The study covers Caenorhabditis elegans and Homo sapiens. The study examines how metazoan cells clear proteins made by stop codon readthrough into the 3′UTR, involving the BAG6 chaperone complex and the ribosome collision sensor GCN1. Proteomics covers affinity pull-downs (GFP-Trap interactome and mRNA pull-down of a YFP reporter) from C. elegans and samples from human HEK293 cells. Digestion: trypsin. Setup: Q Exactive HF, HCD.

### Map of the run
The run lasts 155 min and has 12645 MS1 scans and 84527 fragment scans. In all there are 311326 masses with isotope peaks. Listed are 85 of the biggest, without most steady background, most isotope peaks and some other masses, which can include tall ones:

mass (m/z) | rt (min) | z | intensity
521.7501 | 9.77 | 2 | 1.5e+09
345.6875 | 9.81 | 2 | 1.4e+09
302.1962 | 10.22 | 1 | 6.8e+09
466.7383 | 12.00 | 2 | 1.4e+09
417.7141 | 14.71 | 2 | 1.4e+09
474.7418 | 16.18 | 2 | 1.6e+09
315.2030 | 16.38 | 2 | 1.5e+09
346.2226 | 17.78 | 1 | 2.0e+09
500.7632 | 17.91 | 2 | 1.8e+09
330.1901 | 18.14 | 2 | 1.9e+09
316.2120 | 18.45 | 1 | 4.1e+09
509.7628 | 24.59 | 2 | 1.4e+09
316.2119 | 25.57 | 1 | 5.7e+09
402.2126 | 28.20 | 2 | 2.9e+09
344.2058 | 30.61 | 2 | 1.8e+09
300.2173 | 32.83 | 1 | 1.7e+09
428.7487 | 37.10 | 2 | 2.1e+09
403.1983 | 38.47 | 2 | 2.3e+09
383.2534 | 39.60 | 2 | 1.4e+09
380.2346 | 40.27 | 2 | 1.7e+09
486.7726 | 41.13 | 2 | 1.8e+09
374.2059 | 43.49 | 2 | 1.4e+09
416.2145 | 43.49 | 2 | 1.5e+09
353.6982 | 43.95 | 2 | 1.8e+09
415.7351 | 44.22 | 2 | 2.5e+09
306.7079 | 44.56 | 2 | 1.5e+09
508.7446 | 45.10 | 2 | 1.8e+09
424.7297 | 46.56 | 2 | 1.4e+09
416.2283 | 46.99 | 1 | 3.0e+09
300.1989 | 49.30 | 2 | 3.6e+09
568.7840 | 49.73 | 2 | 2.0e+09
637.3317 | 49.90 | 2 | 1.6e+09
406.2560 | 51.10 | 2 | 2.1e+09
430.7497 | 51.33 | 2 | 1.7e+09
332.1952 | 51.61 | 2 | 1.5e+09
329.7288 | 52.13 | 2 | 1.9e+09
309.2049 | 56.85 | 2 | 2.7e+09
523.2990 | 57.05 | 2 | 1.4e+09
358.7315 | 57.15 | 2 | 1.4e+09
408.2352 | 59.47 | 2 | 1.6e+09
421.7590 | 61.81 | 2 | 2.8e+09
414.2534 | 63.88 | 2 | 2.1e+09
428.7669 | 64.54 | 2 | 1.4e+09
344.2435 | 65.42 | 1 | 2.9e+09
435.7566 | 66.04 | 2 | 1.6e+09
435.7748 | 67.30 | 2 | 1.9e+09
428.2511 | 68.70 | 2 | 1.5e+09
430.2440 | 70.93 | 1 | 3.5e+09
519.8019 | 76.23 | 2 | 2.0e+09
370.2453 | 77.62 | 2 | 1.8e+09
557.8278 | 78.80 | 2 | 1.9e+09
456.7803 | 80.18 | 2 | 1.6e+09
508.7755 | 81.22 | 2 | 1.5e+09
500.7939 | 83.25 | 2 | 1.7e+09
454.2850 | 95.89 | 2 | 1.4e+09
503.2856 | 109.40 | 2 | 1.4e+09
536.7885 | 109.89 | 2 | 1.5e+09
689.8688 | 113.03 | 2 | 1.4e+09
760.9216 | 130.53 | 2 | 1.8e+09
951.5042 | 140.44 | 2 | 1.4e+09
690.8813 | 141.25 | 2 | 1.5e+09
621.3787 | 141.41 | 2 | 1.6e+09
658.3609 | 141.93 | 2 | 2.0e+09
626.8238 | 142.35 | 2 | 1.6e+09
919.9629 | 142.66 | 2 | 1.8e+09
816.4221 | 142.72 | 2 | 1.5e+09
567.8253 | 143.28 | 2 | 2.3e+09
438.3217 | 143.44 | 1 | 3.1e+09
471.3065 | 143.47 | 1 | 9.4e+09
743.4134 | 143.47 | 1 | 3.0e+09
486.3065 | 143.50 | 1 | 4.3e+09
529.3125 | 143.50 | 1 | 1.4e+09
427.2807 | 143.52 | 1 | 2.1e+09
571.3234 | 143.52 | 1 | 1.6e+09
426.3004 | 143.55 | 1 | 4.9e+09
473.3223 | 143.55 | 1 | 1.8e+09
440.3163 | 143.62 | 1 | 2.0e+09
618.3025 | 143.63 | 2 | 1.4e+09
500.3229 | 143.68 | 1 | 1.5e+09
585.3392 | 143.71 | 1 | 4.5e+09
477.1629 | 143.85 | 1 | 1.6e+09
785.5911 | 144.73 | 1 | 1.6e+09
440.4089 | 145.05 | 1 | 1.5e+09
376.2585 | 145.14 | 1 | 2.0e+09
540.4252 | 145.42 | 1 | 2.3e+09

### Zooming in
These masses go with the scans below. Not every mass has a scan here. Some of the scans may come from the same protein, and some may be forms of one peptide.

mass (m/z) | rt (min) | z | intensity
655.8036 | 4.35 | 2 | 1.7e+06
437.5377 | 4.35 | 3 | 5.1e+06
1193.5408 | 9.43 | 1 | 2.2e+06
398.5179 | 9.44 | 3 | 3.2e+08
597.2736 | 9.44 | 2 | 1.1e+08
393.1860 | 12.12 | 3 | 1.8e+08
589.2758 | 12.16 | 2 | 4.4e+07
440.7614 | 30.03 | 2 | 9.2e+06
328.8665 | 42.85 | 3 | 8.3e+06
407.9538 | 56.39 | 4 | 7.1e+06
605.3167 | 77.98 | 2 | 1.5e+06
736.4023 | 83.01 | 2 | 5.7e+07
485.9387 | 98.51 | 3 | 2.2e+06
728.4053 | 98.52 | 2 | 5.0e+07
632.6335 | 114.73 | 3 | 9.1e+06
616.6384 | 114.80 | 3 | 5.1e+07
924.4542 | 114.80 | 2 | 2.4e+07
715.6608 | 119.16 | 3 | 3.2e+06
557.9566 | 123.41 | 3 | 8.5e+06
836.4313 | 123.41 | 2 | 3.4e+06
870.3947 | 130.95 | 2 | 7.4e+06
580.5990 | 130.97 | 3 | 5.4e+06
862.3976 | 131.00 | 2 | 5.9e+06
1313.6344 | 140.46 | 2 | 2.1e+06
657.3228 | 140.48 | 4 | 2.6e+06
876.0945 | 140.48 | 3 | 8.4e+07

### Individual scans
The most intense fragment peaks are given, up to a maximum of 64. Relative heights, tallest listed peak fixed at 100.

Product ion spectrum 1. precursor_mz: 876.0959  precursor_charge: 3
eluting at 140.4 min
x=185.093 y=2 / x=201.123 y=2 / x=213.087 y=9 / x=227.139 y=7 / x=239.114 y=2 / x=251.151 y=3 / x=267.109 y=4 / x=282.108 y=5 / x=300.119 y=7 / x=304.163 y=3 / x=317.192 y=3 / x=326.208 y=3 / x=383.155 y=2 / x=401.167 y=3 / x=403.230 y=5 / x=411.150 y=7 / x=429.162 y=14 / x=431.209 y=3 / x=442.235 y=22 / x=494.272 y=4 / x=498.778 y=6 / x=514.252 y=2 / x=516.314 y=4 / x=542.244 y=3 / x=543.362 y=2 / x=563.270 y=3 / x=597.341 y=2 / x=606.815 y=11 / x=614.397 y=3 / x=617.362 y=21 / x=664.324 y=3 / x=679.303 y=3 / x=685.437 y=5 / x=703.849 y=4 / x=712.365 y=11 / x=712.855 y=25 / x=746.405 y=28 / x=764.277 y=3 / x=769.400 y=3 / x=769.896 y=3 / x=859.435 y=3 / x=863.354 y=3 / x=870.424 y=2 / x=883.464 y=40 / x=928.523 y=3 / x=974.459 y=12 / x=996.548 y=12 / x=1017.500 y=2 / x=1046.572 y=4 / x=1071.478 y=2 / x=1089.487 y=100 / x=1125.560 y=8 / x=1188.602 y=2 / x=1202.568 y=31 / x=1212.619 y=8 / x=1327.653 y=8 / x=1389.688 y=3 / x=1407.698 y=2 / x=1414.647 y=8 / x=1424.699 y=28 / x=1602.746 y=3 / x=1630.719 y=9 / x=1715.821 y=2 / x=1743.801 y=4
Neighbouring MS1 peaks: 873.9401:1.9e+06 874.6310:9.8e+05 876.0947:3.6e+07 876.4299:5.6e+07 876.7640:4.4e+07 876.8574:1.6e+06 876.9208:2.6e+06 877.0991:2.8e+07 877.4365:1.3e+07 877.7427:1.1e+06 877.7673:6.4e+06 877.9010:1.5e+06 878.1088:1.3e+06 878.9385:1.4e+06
Peak assignments: 304.16 = y2 | 403.23 = y3 | 516.31 = y4 | 617.36 = y5 | 746.41 = y6 | 883.46 = y7 | 442.24 = y7(2+) | 996.55 = y8 | 498.78 = y8(2+) | 1212.62 = y10 | 606.82 = y10(2+) | 1327.65 = y11 | 664.32 = y11(2+) | 1424.70 = y12 | 712.86 = y12(2+) | 769.40 = y13(2+) | 227.14 = b2 | 326.21 = b3 | 597.34 = b5 | 712.37 = b6 | 859.44 = b7 | 974.46 = b8 | 1089.49 = b9 | 1202.57 = b10 | 1414.65 = b12 | 1630.72 = b14 | 1743.80 = b15 | 703.85 = y12-H2O(2+) | 1071.48 = b9-H2O | 1715.82 = a15 | 870.42 = precursor-NH3(3+) | 185.09 = internal PD-CO | 213.09 = internal PD | 239.11 = internal HE-CO | 251.15 = internal IH | 267.11 = internal HE | 282.11 = internal PDS-H2O | 300.12 = internal PDS | 429.16 = internal PDSE | 542.24 = internal PDSEI | 679.30 = internal PDSEIH | 769.90 = y13(2+) isotope
Matches:
1) (ac)-ALVRDDFDDIPDSEIHETIVER, probability 99%
Source protein: Mitochondrial import receptor subunit TOM22 homolog (tomm-22, O17287)

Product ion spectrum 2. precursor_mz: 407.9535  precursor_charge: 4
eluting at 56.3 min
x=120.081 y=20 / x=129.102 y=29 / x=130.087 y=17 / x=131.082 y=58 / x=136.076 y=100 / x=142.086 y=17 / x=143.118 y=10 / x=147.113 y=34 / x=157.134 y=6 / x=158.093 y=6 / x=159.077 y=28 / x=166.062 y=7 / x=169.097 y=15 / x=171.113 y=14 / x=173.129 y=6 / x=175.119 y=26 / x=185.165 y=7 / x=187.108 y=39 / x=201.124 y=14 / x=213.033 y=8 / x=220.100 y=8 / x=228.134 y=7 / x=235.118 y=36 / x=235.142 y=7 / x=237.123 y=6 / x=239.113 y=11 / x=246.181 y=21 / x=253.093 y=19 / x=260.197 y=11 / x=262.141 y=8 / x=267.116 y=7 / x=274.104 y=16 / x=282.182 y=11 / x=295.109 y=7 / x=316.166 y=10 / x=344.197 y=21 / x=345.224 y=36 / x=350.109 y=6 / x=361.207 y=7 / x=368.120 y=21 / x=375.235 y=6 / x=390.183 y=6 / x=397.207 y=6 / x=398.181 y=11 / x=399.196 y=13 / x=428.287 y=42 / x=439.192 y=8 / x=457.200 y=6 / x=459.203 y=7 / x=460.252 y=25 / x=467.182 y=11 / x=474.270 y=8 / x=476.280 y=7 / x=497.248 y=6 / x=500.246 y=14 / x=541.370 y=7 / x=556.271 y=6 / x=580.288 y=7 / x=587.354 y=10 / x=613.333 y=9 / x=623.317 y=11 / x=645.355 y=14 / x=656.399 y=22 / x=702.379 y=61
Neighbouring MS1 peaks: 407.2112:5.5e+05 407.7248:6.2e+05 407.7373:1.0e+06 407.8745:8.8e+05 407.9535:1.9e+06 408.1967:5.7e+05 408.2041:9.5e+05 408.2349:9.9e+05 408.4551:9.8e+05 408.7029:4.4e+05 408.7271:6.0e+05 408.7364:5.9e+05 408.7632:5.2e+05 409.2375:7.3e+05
Peak assignments: 147.11 = y1 | 262.14 = y2 | 399.20 = y3 | 500.25 = y4 | 613.33 = y5 | 253.09 = b2 | 368.12 = b3 | 467.18 = b4 | 459.20 = b7(2+) | 129.10 = y1-H2O | 130.09 = y1-NH3 | 350.11 = b3-H2O | 556.27 = b9-H2O(2+) | 439.19 = a4 | 136.08 = imm. Y
Matches:
1) HDDVTK(cm)YVITHDK, probability 70%
Source protein: Small ribosomal subunit protein eS6 (rps-6, Q9NEN6), if the peptide is right

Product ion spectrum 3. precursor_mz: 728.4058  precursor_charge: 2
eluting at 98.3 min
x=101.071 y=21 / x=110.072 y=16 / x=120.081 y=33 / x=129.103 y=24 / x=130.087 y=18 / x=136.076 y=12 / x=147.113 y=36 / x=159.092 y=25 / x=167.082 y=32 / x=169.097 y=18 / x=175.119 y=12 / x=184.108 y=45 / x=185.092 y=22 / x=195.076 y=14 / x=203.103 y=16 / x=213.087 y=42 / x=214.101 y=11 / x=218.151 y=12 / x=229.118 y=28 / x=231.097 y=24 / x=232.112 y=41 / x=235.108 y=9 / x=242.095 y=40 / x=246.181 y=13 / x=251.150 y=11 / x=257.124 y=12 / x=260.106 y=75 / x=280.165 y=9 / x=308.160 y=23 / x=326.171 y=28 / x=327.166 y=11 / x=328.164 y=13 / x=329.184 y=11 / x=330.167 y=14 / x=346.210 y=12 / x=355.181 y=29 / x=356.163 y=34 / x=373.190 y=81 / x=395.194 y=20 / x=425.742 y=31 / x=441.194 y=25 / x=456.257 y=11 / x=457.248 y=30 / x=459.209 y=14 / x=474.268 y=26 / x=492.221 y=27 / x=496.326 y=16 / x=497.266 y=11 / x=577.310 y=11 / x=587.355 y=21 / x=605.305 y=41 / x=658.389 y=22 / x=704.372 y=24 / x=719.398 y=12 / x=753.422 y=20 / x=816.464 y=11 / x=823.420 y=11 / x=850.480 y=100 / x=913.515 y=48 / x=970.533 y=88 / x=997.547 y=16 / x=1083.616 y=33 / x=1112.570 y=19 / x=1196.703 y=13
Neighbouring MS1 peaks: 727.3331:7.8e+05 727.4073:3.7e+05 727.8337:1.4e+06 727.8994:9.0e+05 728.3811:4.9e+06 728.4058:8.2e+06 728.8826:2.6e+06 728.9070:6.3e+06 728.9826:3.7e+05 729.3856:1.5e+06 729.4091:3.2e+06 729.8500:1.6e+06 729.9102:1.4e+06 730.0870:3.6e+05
Peak assignments: 147.11 = y1 | 218.15 = y2 | 346.21 = y3 | 474.27 = y4 | 587.36 = y5 | 658.39 = y6 | 816.46 = y8 | 913.52 = y9 | 970.53 = y10 | 1083.62 = y11 | 1196.70 = y12 | 260.11 = b2 | 373.19 = b3 | 129.10 = y1-H2O | 130.09 = y1-NH3 | 329.18 = y3-NH3 | 456.26 = y4-H2O | 242.10 = b2-H2O | 355.18 = b3-H2O | 356.16 = b3-NH3 | 101.07 = a1 | 232.11 = a2 | 719.40 = precursor-H2O(2+) | 167.08 = internal PS-H2O | 185.09 = internal PS | 257.12 = internal QQ | 327.17 = internal PSAA | 328.16 = internal QQA
Matches:
1) QMLLGPSAAIQQAK, probability 99%
Source protein: Mitochondrial import receptor subunit TOM22 homolog (tomm-22, O17287)

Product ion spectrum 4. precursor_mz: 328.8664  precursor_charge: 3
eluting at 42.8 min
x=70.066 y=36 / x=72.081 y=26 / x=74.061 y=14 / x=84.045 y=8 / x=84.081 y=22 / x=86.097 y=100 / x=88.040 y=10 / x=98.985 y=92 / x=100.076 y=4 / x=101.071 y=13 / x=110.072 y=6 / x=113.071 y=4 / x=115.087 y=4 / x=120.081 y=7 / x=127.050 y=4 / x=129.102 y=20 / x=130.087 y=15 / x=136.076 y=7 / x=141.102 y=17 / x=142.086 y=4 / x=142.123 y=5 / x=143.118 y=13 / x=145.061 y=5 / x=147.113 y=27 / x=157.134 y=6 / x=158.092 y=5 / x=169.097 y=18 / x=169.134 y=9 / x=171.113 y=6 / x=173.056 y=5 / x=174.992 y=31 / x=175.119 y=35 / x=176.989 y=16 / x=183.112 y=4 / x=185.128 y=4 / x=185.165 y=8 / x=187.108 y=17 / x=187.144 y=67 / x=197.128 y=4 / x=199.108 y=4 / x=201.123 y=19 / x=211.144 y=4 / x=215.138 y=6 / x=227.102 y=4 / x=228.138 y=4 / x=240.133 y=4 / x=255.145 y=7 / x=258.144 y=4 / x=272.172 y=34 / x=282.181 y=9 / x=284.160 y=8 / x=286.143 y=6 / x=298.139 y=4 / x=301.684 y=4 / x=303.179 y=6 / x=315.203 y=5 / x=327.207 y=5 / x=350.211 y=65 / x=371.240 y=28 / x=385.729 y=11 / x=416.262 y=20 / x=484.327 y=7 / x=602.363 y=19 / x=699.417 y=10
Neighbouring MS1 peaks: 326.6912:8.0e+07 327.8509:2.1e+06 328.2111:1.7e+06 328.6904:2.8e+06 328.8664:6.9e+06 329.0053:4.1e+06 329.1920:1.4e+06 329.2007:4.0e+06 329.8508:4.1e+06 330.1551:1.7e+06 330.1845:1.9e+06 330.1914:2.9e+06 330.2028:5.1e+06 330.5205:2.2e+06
Peak assignments: 175.12 = y1 | 303.18 = y2 | 416.26 = y3 | 602.36 = y4 | 301.68 = y4(2+) | 699.42 = y5 | 350.21 = y5(2+) | 385.73 = y6(2+) | 215.14 = b2 | 158.09 = y1-NH3 | 197.13 = b2-H2O | 74.06 = a1 | 187.14 = a2 | 141.10 = internal AP-CO | 157.13 = internal IA-CO | 169.10 = internal AP | 185.13 = internal IA | 282.18 = internal IAP | 284.16 = internal PK(cm) | 70.07 = imm. P | 84.05 = imm. Q-NH3 | 86.10 = imm. L/I | 101.07 = imm. Q
Matches:
1) TIAPK(cm)IQR, probability 75%
Source protein: Small ribosomal subunit protein eS6 (rps-6, Q9NEN6), if the peptide is right

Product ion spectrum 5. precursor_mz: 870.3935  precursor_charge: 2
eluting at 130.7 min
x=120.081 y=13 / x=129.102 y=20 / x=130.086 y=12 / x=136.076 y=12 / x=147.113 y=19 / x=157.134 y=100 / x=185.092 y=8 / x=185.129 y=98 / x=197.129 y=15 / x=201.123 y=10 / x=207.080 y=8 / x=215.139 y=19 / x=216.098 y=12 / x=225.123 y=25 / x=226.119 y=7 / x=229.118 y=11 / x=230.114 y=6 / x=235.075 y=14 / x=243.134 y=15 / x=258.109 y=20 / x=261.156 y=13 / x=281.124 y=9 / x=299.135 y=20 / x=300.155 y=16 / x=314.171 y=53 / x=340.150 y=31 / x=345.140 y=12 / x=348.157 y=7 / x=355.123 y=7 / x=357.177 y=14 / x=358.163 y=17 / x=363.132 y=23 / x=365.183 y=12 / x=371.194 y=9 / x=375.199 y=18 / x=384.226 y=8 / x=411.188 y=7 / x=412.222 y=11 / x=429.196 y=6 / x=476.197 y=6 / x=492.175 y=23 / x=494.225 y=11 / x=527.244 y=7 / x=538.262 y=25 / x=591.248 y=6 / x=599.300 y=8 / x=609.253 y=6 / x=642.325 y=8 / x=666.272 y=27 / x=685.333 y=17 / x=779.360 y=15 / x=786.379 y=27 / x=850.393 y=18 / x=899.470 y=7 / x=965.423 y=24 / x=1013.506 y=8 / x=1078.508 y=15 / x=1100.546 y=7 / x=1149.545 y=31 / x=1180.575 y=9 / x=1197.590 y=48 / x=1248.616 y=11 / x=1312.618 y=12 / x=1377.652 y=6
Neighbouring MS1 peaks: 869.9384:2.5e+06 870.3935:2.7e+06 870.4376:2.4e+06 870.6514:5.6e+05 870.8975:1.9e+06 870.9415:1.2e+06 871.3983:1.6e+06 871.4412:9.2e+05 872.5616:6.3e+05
Peak assignments: 147.11 = y1 | 365.18 = y2 | 494.23 = y3 | 609.25 = y4 | 666.27 = y5 | 779.36 = y6 | 850.39 = y7 | 965.42 = y8 | 1078.51 = y9 | 1149.55 = y10 | 1248.62 = y11 | 1377.65 = y12 | 235.08 = b2 | 363.13 = b3 | 492.18 = b4 | 591.25 = b5 | 129.10 = y1-H2O | 130.09 = y1-NH3 | 348.16 = y2-NH3 | 299.14 = b3-CH4SO | 527.24 = b5-CH4SO | 207.08 = a2 | 300.16 = internal EVA | 345.14 = internal SQE | 357.18 = internal QEV | 371.19 = internal AIDA
Matches:
1) M(ox)SQEVAIDALGDEW(diox)K, probability 90%
Source protein: Small ribosomal subunit protein eS6 (rps-6, Q9NEN6)

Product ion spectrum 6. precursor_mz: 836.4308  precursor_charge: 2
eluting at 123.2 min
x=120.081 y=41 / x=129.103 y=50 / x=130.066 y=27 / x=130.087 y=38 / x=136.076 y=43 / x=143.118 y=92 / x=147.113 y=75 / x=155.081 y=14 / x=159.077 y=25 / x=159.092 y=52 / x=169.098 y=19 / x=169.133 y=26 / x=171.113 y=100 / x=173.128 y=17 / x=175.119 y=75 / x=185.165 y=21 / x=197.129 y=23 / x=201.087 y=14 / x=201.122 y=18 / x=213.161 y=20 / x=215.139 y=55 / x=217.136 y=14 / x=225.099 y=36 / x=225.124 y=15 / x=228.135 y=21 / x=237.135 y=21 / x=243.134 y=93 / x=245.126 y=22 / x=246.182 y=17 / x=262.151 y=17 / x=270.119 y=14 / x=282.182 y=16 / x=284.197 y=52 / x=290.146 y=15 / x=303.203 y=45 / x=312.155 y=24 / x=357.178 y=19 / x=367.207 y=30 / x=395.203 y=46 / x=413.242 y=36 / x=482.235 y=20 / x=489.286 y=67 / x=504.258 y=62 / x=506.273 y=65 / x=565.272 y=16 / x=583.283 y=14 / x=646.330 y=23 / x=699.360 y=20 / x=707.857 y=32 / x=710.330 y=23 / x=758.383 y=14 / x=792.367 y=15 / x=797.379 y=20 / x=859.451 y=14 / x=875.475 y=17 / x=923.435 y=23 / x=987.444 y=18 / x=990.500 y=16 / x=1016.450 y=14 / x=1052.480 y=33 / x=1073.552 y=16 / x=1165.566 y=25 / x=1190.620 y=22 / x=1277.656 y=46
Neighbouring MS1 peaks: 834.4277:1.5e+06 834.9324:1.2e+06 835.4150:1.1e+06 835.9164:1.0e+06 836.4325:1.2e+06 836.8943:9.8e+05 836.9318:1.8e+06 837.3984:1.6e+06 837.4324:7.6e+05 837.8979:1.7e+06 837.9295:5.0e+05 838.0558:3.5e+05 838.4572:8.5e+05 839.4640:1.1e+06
Peak assignments: 147.11 = y1 | 246.18 = y2 | 303.20 = y3 | 489.29 = y4 | 875.48 = y7 | 990.50 = y8 | 1190.62 = y10 | 1277.66 = y11 | 707.86 = y12(2+) | 159.08 = b2 | 395.20 = b4 | 482.24 = b5 | 583.28 = b6 | 797.38 = b8 | 129.10 = y1-H2O | 130.09 = y1-NH3 | 565.27 = b6-H2O | 1052.48 = b10-H2O | 1165.57 = b11-H2O | 367.21 = a4 | 159.09 = imm. W
Matches:
1) SAVHSTVDWSIWGVK, probability 99%
Source protein: Mitochondrial import receptor subunit TOM22 homolog (tomm-22, O17287)

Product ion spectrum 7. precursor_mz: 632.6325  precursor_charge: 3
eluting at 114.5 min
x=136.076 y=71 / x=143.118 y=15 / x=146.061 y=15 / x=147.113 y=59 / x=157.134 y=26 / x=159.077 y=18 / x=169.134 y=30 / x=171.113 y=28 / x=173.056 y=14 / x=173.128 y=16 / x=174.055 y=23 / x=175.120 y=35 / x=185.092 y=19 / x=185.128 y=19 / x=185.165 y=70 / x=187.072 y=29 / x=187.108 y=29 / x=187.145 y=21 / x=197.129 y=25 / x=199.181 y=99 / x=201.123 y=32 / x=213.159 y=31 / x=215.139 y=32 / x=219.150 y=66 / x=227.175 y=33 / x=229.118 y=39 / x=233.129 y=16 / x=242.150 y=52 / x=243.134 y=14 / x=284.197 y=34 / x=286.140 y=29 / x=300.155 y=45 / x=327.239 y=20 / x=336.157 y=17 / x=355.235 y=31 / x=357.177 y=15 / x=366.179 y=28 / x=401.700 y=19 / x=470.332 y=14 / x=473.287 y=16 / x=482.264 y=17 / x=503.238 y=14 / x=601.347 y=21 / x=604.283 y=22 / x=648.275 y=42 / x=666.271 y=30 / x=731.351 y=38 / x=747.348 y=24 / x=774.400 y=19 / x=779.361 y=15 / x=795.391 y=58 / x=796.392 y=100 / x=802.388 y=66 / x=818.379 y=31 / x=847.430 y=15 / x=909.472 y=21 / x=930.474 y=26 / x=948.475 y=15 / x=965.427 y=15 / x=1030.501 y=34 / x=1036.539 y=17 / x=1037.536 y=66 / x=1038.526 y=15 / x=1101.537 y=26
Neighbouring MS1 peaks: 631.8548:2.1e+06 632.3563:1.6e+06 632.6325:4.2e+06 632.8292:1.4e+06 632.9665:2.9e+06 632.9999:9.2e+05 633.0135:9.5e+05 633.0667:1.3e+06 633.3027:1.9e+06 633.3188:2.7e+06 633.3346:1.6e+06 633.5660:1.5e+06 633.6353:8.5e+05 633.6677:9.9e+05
Peak assignments: 147.11 = y1 | 666.27 = y5 | 779.36 = y6 | 965.43 = y8 | 648.28 = b5 | 747.35 = b6 | 818.38 = b7
Matches:
1) RM(ox)SQEVAIDALGDEW(diox)K, probability 30%
Source protein: Small ribosomal subunit protein eS6 (rps-6, Q9NEN6), if the peptide is right

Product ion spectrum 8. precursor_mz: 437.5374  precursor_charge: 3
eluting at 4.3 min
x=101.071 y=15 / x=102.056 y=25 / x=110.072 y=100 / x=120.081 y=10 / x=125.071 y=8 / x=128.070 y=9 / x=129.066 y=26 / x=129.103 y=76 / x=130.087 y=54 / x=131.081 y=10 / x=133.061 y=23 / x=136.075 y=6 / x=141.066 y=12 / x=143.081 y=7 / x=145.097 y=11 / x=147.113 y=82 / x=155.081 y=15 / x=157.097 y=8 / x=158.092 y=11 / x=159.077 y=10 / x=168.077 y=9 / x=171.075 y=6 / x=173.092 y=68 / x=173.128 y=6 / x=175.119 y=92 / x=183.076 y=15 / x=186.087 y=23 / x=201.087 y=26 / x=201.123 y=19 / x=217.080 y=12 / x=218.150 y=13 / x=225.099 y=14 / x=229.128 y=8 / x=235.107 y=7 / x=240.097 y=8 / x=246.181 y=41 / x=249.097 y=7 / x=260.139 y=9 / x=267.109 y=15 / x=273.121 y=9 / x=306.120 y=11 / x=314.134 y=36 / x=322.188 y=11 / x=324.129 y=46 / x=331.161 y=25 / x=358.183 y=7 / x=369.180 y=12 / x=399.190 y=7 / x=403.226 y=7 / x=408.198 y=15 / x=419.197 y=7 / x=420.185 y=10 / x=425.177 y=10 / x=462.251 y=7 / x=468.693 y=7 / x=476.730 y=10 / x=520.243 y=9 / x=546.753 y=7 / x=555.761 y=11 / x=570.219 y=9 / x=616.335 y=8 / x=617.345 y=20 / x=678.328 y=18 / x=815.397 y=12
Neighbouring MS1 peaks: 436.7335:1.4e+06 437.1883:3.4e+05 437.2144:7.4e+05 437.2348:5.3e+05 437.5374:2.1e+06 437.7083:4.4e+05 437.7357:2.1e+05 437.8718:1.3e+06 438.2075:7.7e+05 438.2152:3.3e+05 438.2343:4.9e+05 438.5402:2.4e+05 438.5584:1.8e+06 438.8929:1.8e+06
Peak assignments: 147.11 = y1 | 246.18 = y2 | 462.25 = y4 | 678.33 = y6 | 815.40 = y7 | 408.20 = y7(2+) | 476.73 = y8(2+) | 520.24 = y9(2+) | 555.76 = y10(2+) | 201.09 = b2 | 425.18 = b8(2+) | 468.69 = b9(2+) | 129.10 = y1-H2O | 130.09 = y1-NH3 | 399.19 = y7-H2O(2+) | 546.75 = y10-H2O(2+) | 183.08 = b2-H2O | 173.09 = a2 | 131.08 = internal SA-CO | 141.07 = internal SA-H2O | 159.08 = internal SA | 217.08 = internal SE | 225.10 = internal SH | 102.06 = imm. E | 110.07 = imm. H
Matches:
1) (+26)-SSASHHSESEVK, probability 85%
Source protein: Small ribosomal subunit protein eS6 (rps-6, Q9NEN6)

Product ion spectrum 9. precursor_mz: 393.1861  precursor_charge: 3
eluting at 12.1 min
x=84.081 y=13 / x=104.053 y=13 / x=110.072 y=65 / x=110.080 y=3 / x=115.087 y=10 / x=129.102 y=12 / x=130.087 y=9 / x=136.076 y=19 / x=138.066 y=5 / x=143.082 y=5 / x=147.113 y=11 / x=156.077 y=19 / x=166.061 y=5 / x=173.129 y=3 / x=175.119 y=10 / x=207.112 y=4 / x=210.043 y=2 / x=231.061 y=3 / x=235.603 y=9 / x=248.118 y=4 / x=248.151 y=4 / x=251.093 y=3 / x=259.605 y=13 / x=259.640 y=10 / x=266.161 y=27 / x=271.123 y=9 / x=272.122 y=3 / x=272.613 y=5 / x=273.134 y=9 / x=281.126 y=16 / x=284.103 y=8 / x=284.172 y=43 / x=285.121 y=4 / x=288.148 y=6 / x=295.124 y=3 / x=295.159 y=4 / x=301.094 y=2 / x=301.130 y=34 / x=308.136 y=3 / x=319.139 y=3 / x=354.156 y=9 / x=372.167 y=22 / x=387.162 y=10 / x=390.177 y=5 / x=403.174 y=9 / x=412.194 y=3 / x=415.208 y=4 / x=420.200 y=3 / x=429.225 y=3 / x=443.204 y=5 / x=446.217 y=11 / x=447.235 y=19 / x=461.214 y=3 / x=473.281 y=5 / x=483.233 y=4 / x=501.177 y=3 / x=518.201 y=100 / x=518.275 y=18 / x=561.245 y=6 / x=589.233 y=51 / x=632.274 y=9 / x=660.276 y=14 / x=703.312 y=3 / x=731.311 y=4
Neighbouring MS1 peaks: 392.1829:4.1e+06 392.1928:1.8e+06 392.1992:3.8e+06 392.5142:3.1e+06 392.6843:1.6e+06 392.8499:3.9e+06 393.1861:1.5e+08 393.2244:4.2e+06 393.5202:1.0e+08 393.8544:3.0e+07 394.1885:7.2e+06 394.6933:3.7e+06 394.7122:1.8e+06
Peak assignments: 147.11 = y1 | 284.17 = y2 | 447.24 = y3 | 518.28 = y4 | 259.64 = y4(2+) | 295.16 = y5(2+) | 288.15 = b2 | 403.17 = b3 | 518.20 = b4 | 259.61 = b4(2+) | 589.23 = b5 | 295.12 = b5(2+) | 660.28 = b6 | 731.31 = b7 | 129.10 = y1-H2O | 130.09 = y1-NH3 | 266.16 = y2-H2O | 429.23 = y3-H2O | 271.12 = b2-NH3 | 501.18 = b4-NH3 | 251.09 = b4-NH3(2+) | 561.25 = a5 | 115.09 = internal AA-CO | 143.08 = internal AA | 231.06 = internal DD | 273.13 = internal YH-CO | 301.13 = internal YH | 372.17 = internal AYH | 387.16 = internal RDD | 443.20 = internal AAYH | 84.08 = imm. K-NH3 | 104.05 = imm. M | 110.07 = imm. H | 136.08 = imm. Y
Matches:
1) MRDDAAAYHK, probability 99%
Source protein: Small ribosomal subunit protein eS6 (rps-6, Q9NEN6)

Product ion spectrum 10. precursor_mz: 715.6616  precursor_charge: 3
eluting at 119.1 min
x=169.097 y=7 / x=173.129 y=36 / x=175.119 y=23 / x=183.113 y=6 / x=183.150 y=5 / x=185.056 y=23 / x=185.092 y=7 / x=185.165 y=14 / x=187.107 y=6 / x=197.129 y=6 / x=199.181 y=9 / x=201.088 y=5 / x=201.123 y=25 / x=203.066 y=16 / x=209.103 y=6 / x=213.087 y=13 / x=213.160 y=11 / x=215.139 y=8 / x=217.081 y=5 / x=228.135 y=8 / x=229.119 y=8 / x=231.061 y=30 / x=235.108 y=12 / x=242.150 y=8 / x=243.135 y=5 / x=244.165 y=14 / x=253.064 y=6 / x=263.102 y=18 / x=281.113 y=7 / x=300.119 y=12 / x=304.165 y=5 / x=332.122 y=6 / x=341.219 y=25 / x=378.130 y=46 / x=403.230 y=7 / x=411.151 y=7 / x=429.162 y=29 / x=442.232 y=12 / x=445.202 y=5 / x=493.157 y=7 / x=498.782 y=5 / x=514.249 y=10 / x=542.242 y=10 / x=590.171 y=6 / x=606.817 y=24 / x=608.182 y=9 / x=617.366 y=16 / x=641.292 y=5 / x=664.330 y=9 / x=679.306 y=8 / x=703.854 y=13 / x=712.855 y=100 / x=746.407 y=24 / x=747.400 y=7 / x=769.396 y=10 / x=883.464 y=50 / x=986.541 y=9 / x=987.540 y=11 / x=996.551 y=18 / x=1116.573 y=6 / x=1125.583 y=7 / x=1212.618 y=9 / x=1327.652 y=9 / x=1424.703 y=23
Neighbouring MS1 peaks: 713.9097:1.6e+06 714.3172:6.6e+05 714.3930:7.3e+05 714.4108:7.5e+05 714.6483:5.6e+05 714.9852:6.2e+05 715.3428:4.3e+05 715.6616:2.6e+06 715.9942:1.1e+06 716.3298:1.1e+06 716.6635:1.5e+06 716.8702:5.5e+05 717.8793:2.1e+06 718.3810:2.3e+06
Relative to scan 1, this peptide measures about 481.30 Da lighter. Recurring here: scan 1's y8(2+), y10, y10(2+), y11, y11(2+), y12, y12(2+) and y13(2+). Shifted by that mass: that scan's b6 to 231.06 (b2 here), b7 to 378.13 (b3 here), b8 to 493.16 (b4 here), b9 to 608.18 (b5 here).
Peak assignments: 175.12 = y1 | 304.17 = y2 | 403.23 = y3 | 617.37 = y5 | 746.41 = y6 | 883.46 = y7 | 442.23 = y7(2+) | 996.55 = y8 | 498.78 = y8(2+) | 1125.58 = y9 | 1212.62 = y10 | 606.82 = y10(2+) | 1327.65 = y11 | 664.33 = y11(2+) | 1424.70 = y12 | 712.86 = y12(2+) | 769.40 = y13(2+) | 231.06 = b2 | 378.13 = b3 | 493.16 = b4 | 608.18 = b5 | 703.85 = y12-H2O(2+) | 590.17 = b5-H2O | 203.07 = a2 | 185.09 = internal PD-CO | 185.17 = internal IV-CO | 197.13 = internal TI-H2O | 201.12 = internal DI-CO | 213.09 = internal PD | 213.16 = internal IV | 215.14 = internal TI | 217.08 = internal SE | 229.12 = internal DI | 235.11 = internal DF-CO | 243.14 = internal EI | 263.10 = internal DF | 300.12 = internal PDS | 429.16 = internal PDSE | 679.31 = internal PDSEIH
Matches:
1) DDFDDIPDSEIHETIVER, probability 99%
Source protein: Mitochondrial import receptor subunit TOM22 homolog (tomm-22, O17287)

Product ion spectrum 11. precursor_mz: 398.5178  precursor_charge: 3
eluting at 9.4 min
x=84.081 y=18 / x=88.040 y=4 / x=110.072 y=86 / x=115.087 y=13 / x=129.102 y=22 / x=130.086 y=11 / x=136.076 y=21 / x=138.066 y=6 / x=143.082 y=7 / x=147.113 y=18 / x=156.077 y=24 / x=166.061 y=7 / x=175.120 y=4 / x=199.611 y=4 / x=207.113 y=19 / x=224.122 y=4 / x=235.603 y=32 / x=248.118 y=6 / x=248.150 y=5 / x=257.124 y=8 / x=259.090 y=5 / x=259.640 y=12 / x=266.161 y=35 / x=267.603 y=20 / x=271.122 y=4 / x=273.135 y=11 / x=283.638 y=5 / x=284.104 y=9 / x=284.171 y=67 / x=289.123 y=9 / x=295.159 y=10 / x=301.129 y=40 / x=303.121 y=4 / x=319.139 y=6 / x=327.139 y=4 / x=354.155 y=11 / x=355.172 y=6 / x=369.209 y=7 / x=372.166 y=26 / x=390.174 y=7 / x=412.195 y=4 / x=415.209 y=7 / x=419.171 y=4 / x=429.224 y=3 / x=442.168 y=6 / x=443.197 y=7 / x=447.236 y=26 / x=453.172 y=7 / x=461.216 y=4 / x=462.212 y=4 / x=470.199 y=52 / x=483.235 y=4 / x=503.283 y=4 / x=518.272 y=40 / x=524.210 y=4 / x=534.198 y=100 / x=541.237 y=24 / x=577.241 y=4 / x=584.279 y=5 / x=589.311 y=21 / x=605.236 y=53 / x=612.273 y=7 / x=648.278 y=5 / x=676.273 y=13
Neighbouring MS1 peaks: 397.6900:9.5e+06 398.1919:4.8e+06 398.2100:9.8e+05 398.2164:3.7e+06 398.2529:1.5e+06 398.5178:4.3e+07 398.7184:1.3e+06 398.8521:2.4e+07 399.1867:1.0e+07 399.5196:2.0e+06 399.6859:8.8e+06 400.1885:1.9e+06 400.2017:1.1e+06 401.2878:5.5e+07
Compared with scan 9, this peptide measures about 16.00 Da heavier. Recurring here: scan 9's y1, y2, y3, y4, y4(2+) and y5(2+). Moved by the same mass, divided by the ion's charge: scan 9's b3 to 419.17, b4 to 534.20, b4(2+) to 267.60, b5 to 605.24, b5(2+) to 303.12.
Peak assignments: 147.11 = y1 | 284.17 = y2 | 447.24 = y3 | 224.12 = y3(2+) | 518.27 = y4 | 259.64 = y4(2+) | 589.31 = y5 | 295.16 = y5(2+) | 419.17 = b3 | 534.20 = b4 | 267.60 = b4(2+) | 605.24 = b5 | 303.12 = b5(2+) | 676.27 = b6 | 129.10 = y1-H2O | 130.09 = y1-NH3 | 266.16 = y2-H2O | 429.22 = y3-H2O | 355.17 = b3-CH4SO | 470.20 = b4-CH4SO | 259.09 = b4-NH3(2+) | 541.24 = b5-CH4SO | 612.27 = b6-CH4SO | 577.24 = a5 | 648.28 = a6 | 115.09 = internal AA-CO | 143.08 = internal AA | 273.14 = internal YH-CO | 301.13 = internal YH | 372.17 = internal AYH | 84.08 = imm. K-NH3 | 88.04 = imm. D | 110.07 = imm. H | 136.08 = imm. Y
Matches:
1) M(ox)RDDAAAYHK, probability 99%
Source protein: Small ribosomal subunit protein eS6 (rps-6, Q9NEN6)

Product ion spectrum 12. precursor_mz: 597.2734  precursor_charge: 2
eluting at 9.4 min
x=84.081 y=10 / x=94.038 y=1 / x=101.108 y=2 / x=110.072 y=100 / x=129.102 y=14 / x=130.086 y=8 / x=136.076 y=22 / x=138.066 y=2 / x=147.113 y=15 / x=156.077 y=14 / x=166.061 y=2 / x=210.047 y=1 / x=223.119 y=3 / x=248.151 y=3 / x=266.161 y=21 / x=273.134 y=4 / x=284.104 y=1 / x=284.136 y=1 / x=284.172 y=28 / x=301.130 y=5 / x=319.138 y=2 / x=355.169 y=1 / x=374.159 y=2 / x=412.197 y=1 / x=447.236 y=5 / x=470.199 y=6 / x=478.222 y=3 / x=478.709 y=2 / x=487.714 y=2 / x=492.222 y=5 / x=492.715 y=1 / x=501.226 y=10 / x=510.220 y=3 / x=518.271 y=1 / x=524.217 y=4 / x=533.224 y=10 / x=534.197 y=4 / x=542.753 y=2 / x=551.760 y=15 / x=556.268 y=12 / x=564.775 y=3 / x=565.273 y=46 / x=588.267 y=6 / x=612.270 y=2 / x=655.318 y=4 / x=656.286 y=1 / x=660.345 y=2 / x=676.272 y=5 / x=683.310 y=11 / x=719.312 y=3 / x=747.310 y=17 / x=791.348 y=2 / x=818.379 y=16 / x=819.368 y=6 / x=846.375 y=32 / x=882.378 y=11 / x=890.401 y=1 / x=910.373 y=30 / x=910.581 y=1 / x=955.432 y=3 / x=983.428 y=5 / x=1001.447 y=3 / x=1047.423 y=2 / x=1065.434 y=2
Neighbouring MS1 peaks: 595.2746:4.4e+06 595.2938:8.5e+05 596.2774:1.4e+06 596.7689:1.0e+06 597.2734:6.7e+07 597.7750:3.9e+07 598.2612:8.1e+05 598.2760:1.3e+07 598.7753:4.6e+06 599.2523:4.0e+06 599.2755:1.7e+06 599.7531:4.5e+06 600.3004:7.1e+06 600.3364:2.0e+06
The same neutral mass as scan 11, in a different charge state and at about the same time. The peaks in common include that scan's b4, b6, y1, y2, y3 and y4.
Peak assignments: 147.11 = y1 | 284.17 = y2 | 447.24 = y3 | 518.27 = y4 | 660.35 = y6 | 890.40 = y8 | 534.20 = b4 | 676.27 = b6 | 747.31 = b7 | 374.16 = b7(2+) | 910.37 = b8 | 1047.42 = b9 | 524.22 = b9(2+) | 129.10 = y1-H2O | 130.09 = y1-NH3 | 266.16 = y2-H2O | 355.17 = b3-CH4SO | 470.20 = b4-CH4SO | 612.27 = b6-CH4SO | 683.31 = b7-CH4SO | 846.38 = b8-CH4SO | 983.43 = b9-CH4SO | 719.31 = a7 | 882.38 = a8 | 565.27 = precursor-CH4SO(2+) | 588.27 = precursor-H2O(2+) | 273.13 = internal YH-CO | 301.13 = internal YH | 84.08 = imm. K-NH3 | 101.11 = imm. K | 110.07 = imm. H | 136.08 = imm. Y
Matches:
1) M(ox)RDDAAAYHK, probability 99%
Source protein: Small ribosomal subunit protein eS6 (rps-6, Q9NEN6)

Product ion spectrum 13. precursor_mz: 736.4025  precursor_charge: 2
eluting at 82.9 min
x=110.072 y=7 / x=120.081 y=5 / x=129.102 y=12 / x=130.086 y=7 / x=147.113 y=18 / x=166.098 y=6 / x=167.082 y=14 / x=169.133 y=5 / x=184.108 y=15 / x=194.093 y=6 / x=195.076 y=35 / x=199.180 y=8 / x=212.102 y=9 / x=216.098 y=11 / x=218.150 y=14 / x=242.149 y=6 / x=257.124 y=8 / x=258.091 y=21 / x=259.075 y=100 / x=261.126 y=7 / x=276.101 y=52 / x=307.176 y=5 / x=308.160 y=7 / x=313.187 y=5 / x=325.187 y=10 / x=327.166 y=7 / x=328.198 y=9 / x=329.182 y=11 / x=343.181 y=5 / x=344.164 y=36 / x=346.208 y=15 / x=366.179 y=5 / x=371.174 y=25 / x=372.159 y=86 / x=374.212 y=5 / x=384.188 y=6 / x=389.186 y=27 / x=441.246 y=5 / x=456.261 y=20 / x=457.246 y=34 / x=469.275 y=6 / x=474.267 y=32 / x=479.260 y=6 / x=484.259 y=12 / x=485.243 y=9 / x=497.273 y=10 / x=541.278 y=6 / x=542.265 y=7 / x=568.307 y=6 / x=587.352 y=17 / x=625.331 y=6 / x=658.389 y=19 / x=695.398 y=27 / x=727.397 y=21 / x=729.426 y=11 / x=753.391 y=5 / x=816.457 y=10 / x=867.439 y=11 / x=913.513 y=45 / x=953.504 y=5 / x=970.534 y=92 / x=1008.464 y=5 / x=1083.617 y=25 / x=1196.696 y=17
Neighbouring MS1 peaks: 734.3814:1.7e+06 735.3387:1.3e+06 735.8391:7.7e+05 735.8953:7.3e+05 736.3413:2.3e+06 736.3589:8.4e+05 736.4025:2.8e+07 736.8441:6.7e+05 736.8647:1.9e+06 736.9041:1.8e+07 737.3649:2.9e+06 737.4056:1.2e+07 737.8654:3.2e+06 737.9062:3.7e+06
Relative to scan 3, this peptide measures about 15.99 Da heavier. The peaks in common include that scan's y4, y5, y6, y8, y9, y10, y11 and y12. Shifted by that mass: that scan's b2 to 276.10, b3 to 389.19.
Peak assignments: 147.11 = y1 | 218.15 = y2 | 346.21 = y3 | 474.27 = y4 | 587.35 = y5 | 658.39 = y6 | 729.43 = y7 | 816.46 = y8 | 913.51 = y9 | 970.53 = y10 | 1083.62 = y11 | 1196.70 = y12 | 276.10 = b2 | 389.19 = b3 | 129.10 = y1-H2O | 130.09 = y1-NH3 | 328.20 = y3-H2O | 329.18 = y3-NH3 | 953.50 = y10-NH3 | 212.10 = b2-CH4SO | 258.09 = b2-H2O | 259.08 = b2-NH3 | 325.19 = b3-CH4SO | 371.17 = b3-H2O | 372.16 = b3-NH3 | 484.26 = b4-H2O | 485.24 = b4-NH3 | 541.28 = b5-H2O | 542.27 = b5-NH3 | 867.44 = b9-H2O | 727.40 = precursor-H2O(2+) | 242.15 = internal IQ | 257.12 = internal QQ | 261.13 = internal M(ox)L | 313.19 = internal AIQ | 327.17 = internal PSAA | 374.21 = internal M(ox)LL | 441.25 = internal AIQQ | 568.31 = internal PSAAIQ
Matches:
1) QM(ox)LLGPSAAIQQAK, probability 99%
Source protein: Mitochondrial import receptor subunit TOM22 homolog (tomm-22, O17287)

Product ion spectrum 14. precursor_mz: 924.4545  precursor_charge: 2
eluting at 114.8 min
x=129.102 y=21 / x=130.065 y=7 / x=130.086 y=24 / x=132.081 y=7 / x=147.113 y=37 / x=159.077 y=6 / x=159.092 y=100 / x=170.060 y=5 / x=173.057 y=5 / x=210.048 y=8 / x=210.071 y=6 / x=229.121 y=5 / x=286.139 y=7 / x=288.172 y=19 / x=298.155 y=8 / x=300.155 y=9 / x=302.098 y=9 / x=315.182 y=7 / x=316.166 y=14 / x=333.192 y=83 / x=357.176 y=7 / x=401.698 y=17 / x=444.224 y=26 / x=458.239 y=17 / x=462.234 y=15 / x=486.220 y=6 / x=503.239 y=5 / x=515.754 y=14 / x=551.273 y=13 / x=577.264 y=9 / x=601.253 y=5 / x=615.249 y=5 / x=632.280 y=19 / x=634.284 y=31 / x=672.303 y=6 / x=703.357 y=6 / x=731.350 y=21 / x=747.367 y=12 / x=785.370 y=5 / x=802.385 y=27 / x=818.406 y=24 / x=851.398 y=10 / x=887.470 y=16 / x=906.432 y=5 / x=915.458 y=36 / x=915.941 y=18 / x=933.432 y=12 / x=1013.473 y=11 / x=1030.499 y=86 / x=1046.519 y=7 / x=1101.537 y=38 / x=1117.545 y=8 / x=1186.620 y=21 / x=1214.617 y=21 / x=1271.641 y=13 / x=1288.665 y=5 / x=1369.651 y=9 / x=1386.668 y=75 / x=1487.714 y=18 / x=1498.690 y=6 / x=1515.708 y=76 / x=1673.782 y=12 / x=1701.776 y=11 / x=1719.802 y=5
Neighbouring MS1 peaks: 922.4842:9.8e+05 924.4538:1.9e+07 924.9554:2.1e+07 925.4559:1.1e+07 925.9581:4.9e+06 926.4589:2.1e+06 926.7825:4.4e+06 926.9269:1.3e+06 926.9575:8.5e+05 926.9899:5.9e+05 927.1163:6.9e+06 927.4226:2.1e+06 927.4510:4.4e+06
Peak assignments: 147.11 = y1 | 333.19 = y2 | 462.23 = y3 | 577.26 = y4 | 634.28 = y5 | 747.37 = y6 | 818.41 = y7 | 933.43 = y8 | 1046.52 = y9 | 1117.55 = y10 | 503.24 = b4 | 632.28 = b5 | 731.35 = b6 | 802.39 = b7 | 458.24 = b8(2+) | 1030.50 = b9 | 515.75 = b9(2+) | 1101.54 = b10 | 551.27 = b10(2+) | 1214.62 = b11 | 1271.64 = b12 | 1386.67 = b13 | 1515.71 = b14 | 1701.78 = b15 | 851.40 = b15(2+) | 129.10 = y1-H2O | 130.09 = y1-NH3 | 315.18 = y2-H2O | 316.17 = y2-NH3 | 444.22 = y3-H2O | 1673.78 = y15-H2O | 615.25 = b5-NH3 | 1013.47 = b9-NH3 | 1369.65 = b13-NH3 | 1498.69 = b14-NH3 | 703.36 = a6 | 1186.62 = a11 | 1487.71 = a14 | 915.94 = precursor-NH3(2+) | 173.06 = internal GD | 286.14 = internal LGD | 300.16 = internal EVA | 302.10 = internal GDE | 357.18 = internal QEV | 159.09 = imm. W
Matches:
1) RMSQEVAIDALGDEWK, probability 99%
Source protein: Small ribosomal subunit protein eS6 (rps-6, Q9NEN6)

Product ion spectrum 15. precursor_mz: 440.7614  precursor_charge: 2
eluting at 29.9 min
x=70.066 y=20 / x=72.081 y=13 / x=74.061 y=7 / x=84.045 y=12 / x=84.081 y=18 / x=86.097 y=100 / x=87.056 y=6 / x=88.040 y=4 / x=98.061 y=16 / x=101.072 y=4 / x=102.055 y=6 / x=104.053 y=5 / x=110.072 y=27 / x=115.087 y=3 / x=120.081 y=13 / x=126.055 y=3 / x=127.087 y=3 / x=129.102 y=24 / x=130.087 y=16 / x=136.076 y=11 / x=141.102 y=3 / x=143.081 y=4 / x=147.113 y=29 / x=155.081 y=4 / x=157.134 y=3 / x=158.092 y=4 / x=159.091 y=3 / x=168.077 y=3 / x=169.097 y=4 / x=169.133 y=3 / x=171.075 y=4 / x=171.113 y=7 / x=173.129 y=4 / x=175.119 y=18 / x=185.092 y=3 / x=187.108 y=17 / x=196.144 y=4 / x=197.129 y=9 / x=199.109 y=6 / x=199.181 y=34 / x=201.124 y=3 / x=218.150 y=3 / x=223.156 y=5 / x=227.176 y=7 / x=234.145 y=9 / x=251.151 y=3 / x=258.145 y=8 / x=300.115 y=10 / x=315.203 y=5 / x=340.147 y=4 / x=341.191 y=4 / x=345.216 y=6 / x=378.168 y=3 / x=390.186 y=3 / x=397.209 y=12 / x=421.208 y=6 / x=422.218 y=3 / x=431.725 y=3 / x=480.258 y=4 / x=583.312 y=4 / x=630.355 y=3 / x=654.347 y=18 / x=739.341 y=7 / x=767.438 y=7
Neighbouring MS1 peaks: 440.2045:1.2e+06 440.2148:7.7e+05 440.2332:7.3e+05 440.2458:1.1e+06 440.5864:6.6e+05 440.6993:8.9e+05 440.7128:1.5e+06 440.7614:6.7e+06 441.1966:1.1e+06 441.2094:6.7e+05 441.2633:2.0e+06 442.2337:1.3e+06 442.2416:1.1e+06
Peak assignments: 147.11 = y1 | 234.15 = y2 | 397.21 = y3 | 583.31 = y4 | 654.35 = y5 | 767.44 = y6 | 227.18 = b2 | 129.10 = y1-H2O | 130.09 = y1-NH3 | 630.36 = b5-NH3 | 199.18 = a2 | 258.15 = internal AK(cm) | 421.21 = internal AK(cm)Y | 84.08 = imm. K-NH3 | 86.10 = imm. L/I | 136.08 = imm. Y
Matches:
1) LLAK(cm)YSK, probability 75%
Source protein: Small ribosomal subunit protein eS6 (rps-6, Q9NEN6), if the peptide is right

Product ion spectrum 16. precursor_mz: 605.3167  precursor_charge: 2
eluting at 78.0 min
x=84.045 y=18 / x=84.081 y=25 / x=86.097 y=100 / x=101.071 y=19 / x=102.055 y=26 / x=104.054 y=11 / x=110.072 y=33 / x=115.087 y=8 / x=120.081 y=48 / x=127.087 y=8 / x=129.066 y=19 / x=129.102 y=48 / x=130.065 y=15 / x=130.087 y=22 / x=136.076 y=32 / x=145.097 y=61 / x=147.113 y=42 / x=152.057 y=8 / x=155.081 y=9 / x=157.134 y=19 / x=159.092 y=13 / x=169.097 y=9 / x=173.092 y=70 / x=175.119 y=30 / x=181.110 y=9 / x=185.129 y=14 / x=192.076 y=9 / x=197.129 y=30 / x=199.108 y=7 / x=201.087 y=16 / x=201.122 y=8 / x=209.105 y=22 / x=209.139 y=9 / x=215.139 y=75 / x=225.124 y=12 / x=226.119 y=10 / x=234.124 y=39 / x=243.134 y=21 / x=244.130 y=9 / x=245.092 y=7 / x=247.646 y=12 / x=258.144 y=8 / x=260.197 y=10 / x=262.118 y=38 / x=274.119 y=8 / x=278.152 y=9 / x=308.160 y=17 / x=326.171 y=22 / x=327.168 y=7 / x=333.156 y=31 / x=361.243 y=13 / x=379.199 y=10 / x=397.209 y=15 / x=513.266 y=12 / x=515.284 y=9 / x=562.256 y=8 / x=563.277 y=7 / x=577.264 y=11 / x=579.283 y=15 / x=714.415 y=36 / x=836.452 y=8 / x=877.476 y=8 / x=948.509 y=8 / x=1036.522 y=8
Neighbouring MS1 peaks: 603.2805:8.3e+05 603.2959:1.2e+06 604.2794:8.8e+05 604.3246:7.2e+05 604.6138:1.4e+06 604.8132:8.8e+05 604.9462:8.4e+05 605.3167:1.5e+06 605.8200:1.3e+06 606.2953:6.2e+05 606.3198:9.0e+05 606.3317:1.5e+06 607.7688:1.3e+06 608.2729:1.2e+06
Peak assignments: 147.11 = y1 | 714.42 = y7 | 877.48 = y8 | 948.51 = y9 | 262.12 = b2 | 333.16 = b3 | 129.10 = y1-H2O | 130.09 = y1-NH3 | 258.14 = y2-NH3 | 245.09 = b2-NH3 | 234.12 = a2 | 327.17 = internal PATG | 84.05 = imm. Q-NH3 | 84.08 = imm. K-NH3 | 86.10 = imm. L/I | 101.07 = imm. Q | 120.08 = imm. F | 136.08 = imm. Y
Matches:
1) NFAYPATGLQK, probability 70%
Source protein: Small ribosomal subunit protein eS6 (rps-6, Q9NEN6), if the peptide is right

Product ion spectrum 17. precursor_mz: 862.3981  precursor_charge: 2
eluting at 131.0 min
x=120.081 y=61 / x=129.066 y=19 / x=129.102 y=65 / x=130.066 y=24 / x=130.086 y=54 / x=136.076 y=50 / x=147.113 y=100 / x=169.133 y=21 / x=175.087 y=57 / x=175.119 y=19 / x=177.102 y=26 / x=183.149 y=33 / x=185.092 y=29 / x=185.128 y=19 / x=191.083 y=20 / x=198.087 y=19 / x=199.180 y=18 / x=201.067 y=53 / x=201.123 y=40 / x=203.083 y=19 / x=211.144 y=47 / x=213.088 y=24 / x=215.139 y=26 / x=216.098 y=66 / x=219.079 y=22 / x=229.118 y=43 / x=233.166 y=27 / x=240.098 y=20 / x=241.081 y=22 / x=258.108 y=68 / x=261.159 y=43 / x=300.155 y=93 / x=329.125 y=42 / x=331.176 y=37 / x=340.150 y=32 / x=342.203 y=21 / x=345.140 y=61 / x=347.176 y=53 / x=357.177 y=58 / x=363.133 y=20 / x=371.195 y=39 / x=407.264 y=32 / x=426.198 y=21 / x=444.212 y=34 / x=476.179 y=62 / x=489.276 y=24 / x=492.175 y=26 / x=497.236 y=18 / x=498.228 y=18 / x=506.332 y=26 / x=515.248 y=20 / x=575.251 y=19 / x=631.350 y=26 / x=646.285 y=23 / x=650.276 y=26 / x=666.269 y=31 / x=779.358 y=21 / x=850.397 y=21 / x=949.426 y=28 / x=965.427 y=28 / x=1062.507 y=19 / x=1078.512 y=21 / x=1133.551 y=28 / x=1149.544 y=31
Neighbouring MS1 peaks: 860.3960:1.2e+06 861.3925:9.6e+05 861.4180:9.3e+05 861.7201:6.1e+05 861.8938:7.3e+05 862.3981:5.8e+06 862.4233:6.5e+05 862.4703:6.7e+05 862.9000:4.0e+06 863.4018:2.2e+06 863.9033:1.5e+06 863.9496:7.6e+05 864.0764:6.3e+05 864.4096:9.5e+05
Relative to scan 5, the neutral mass is about 15.99 Da lighter. The peaks in common include scan 5's y1, y5, y6, y7, y8, y9 and y10. Shifted by that mass: that scan's b2 to 219.08, b4 to 476.18, b5 to 575.25.
Peak assignments: 147.11 = y1 | 666.27 = y5 | 779.36 = y6 | 850.40 = y7 | 965.43 = y8 | 1078.51 = y9 | 1149.54 = y10 | 219.08 = b2 | 476.18 = b4 | 575.25 = b5 | 646.29 = b6 | 129.10 = y1-H2O | 130.09 = y1-NH3 | 201.07 = b2-H2O | 329.13 = b3-H2O | 191.08 = a2 | 300.16 = internal EVA | 345.14 = internal SQE | 357.18 = internal QEV | 371.20 = internal AIDA | 444.21 = internal SQEV
Matches:
1) MSQEVAIDALGDEW(diox)K, probability 85%
Source protein: Small ribosomal subunit protein eS6 (rps-6, Q9NEN6)

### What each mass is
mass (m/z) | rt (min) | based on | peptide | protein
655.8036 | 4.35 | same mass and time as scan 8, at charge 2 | (+26)-SSASHHSESEVK | rps-6
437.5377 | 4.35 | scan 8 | (+26)-SSASHHSESEVK | rps-6
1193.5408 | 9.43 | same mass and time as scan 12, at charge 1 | M(ox)RDDAAAYHK | rps-6
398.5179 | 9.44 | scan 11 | M(ox)RDDAAAYHK | rps-6
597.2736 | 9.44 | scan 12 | M(ox)RDDAAAYHK | rps-6
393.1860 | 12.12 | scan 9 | MRDDAAAYHK | rps-6
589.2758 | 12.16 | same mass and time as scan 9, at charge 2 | MRDDAAAYHK | rps-6
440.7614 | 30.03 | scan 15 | LLAK(cm)YSK (uncertain) | rps-6, if the peptide is right
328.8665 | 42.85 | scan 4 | TIAPK(cm)IQR (uncertain) | rps-6, if the peptide is right
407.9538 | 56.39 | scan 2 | HDDVTK(cm)YVITHDK (uncertain) | rps-6, if the peptide is right
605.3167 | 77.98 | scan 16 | NFAYPATGLQK (uncertain) | rps-6, if the peptide is right
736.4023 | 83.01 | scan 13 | QM(ox)LLGPSAAIQQAK | tomm-22
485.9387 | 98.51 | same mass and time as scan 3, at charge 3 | QMLLGPSAAIQQAK | tomm-22
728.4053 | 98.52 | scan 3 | QMLLGPSAAIQQAK | tomm-22
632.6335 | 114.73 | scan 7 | RM(ox)SQEVAIDALGDEW(diox)K (only a guess) | rps-6, if the peptide is right
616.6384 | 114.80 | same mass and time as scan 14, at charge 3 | RMSQEVAIDALGDEWK | rps-6
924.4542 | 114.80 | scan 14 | RMSQEVAIDALGDEWK | rps-6
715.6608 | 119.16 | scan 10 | DDFDDIPDSEIHETIVER | tomm-22
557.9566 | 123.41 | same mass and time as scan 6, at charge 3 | SAVHSTVDWSIWGVK | tomm-22
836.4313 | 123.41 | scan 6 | SAVHSTVDWSIWGVK | tomm-22
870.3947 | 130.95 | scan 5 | M(ox)SQEVAIDALGDEW(diox)K | rps-6
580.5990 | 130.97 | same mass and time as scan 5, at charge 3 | M(ox)SQEVAIDALGDEW(diox)K | rps-6
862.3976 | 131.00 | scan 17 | MSQEVAIDALGDEW(diox)K | rps-6
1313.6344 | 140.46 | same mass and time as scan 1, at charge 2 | (ac)-ALVRDDFDDIPDSEIHETIVER | tomm-22
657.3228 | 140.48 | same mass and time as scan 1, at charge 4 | (ac)-ALVRDDFDDIPDSEIHETIVER | tomm-22
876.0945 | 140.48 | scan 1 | (ac)-ALVRDDFDDIPDSEIHETIVER | tomm-22

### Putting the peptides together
- Scans 1, 3, 6, 10 and 13: 4 peptides of Mitochondrial import receptor subunit TOM22 homolog (tomm-22, O17287). These scans cover residues 2-23, 37-51 and 94-107 of its 109 residues.
- Scans 5, 8, 9, 11, 12, 14 and 17: 4 peptides of Small ribosomal subunit protein eS6 (rps-6, Q9NEN6). These scans cover residues 31-46, 202-211 and 230-241 of its 246 residues. Scans 2, 4, 7, 15 and 16 may belong here too.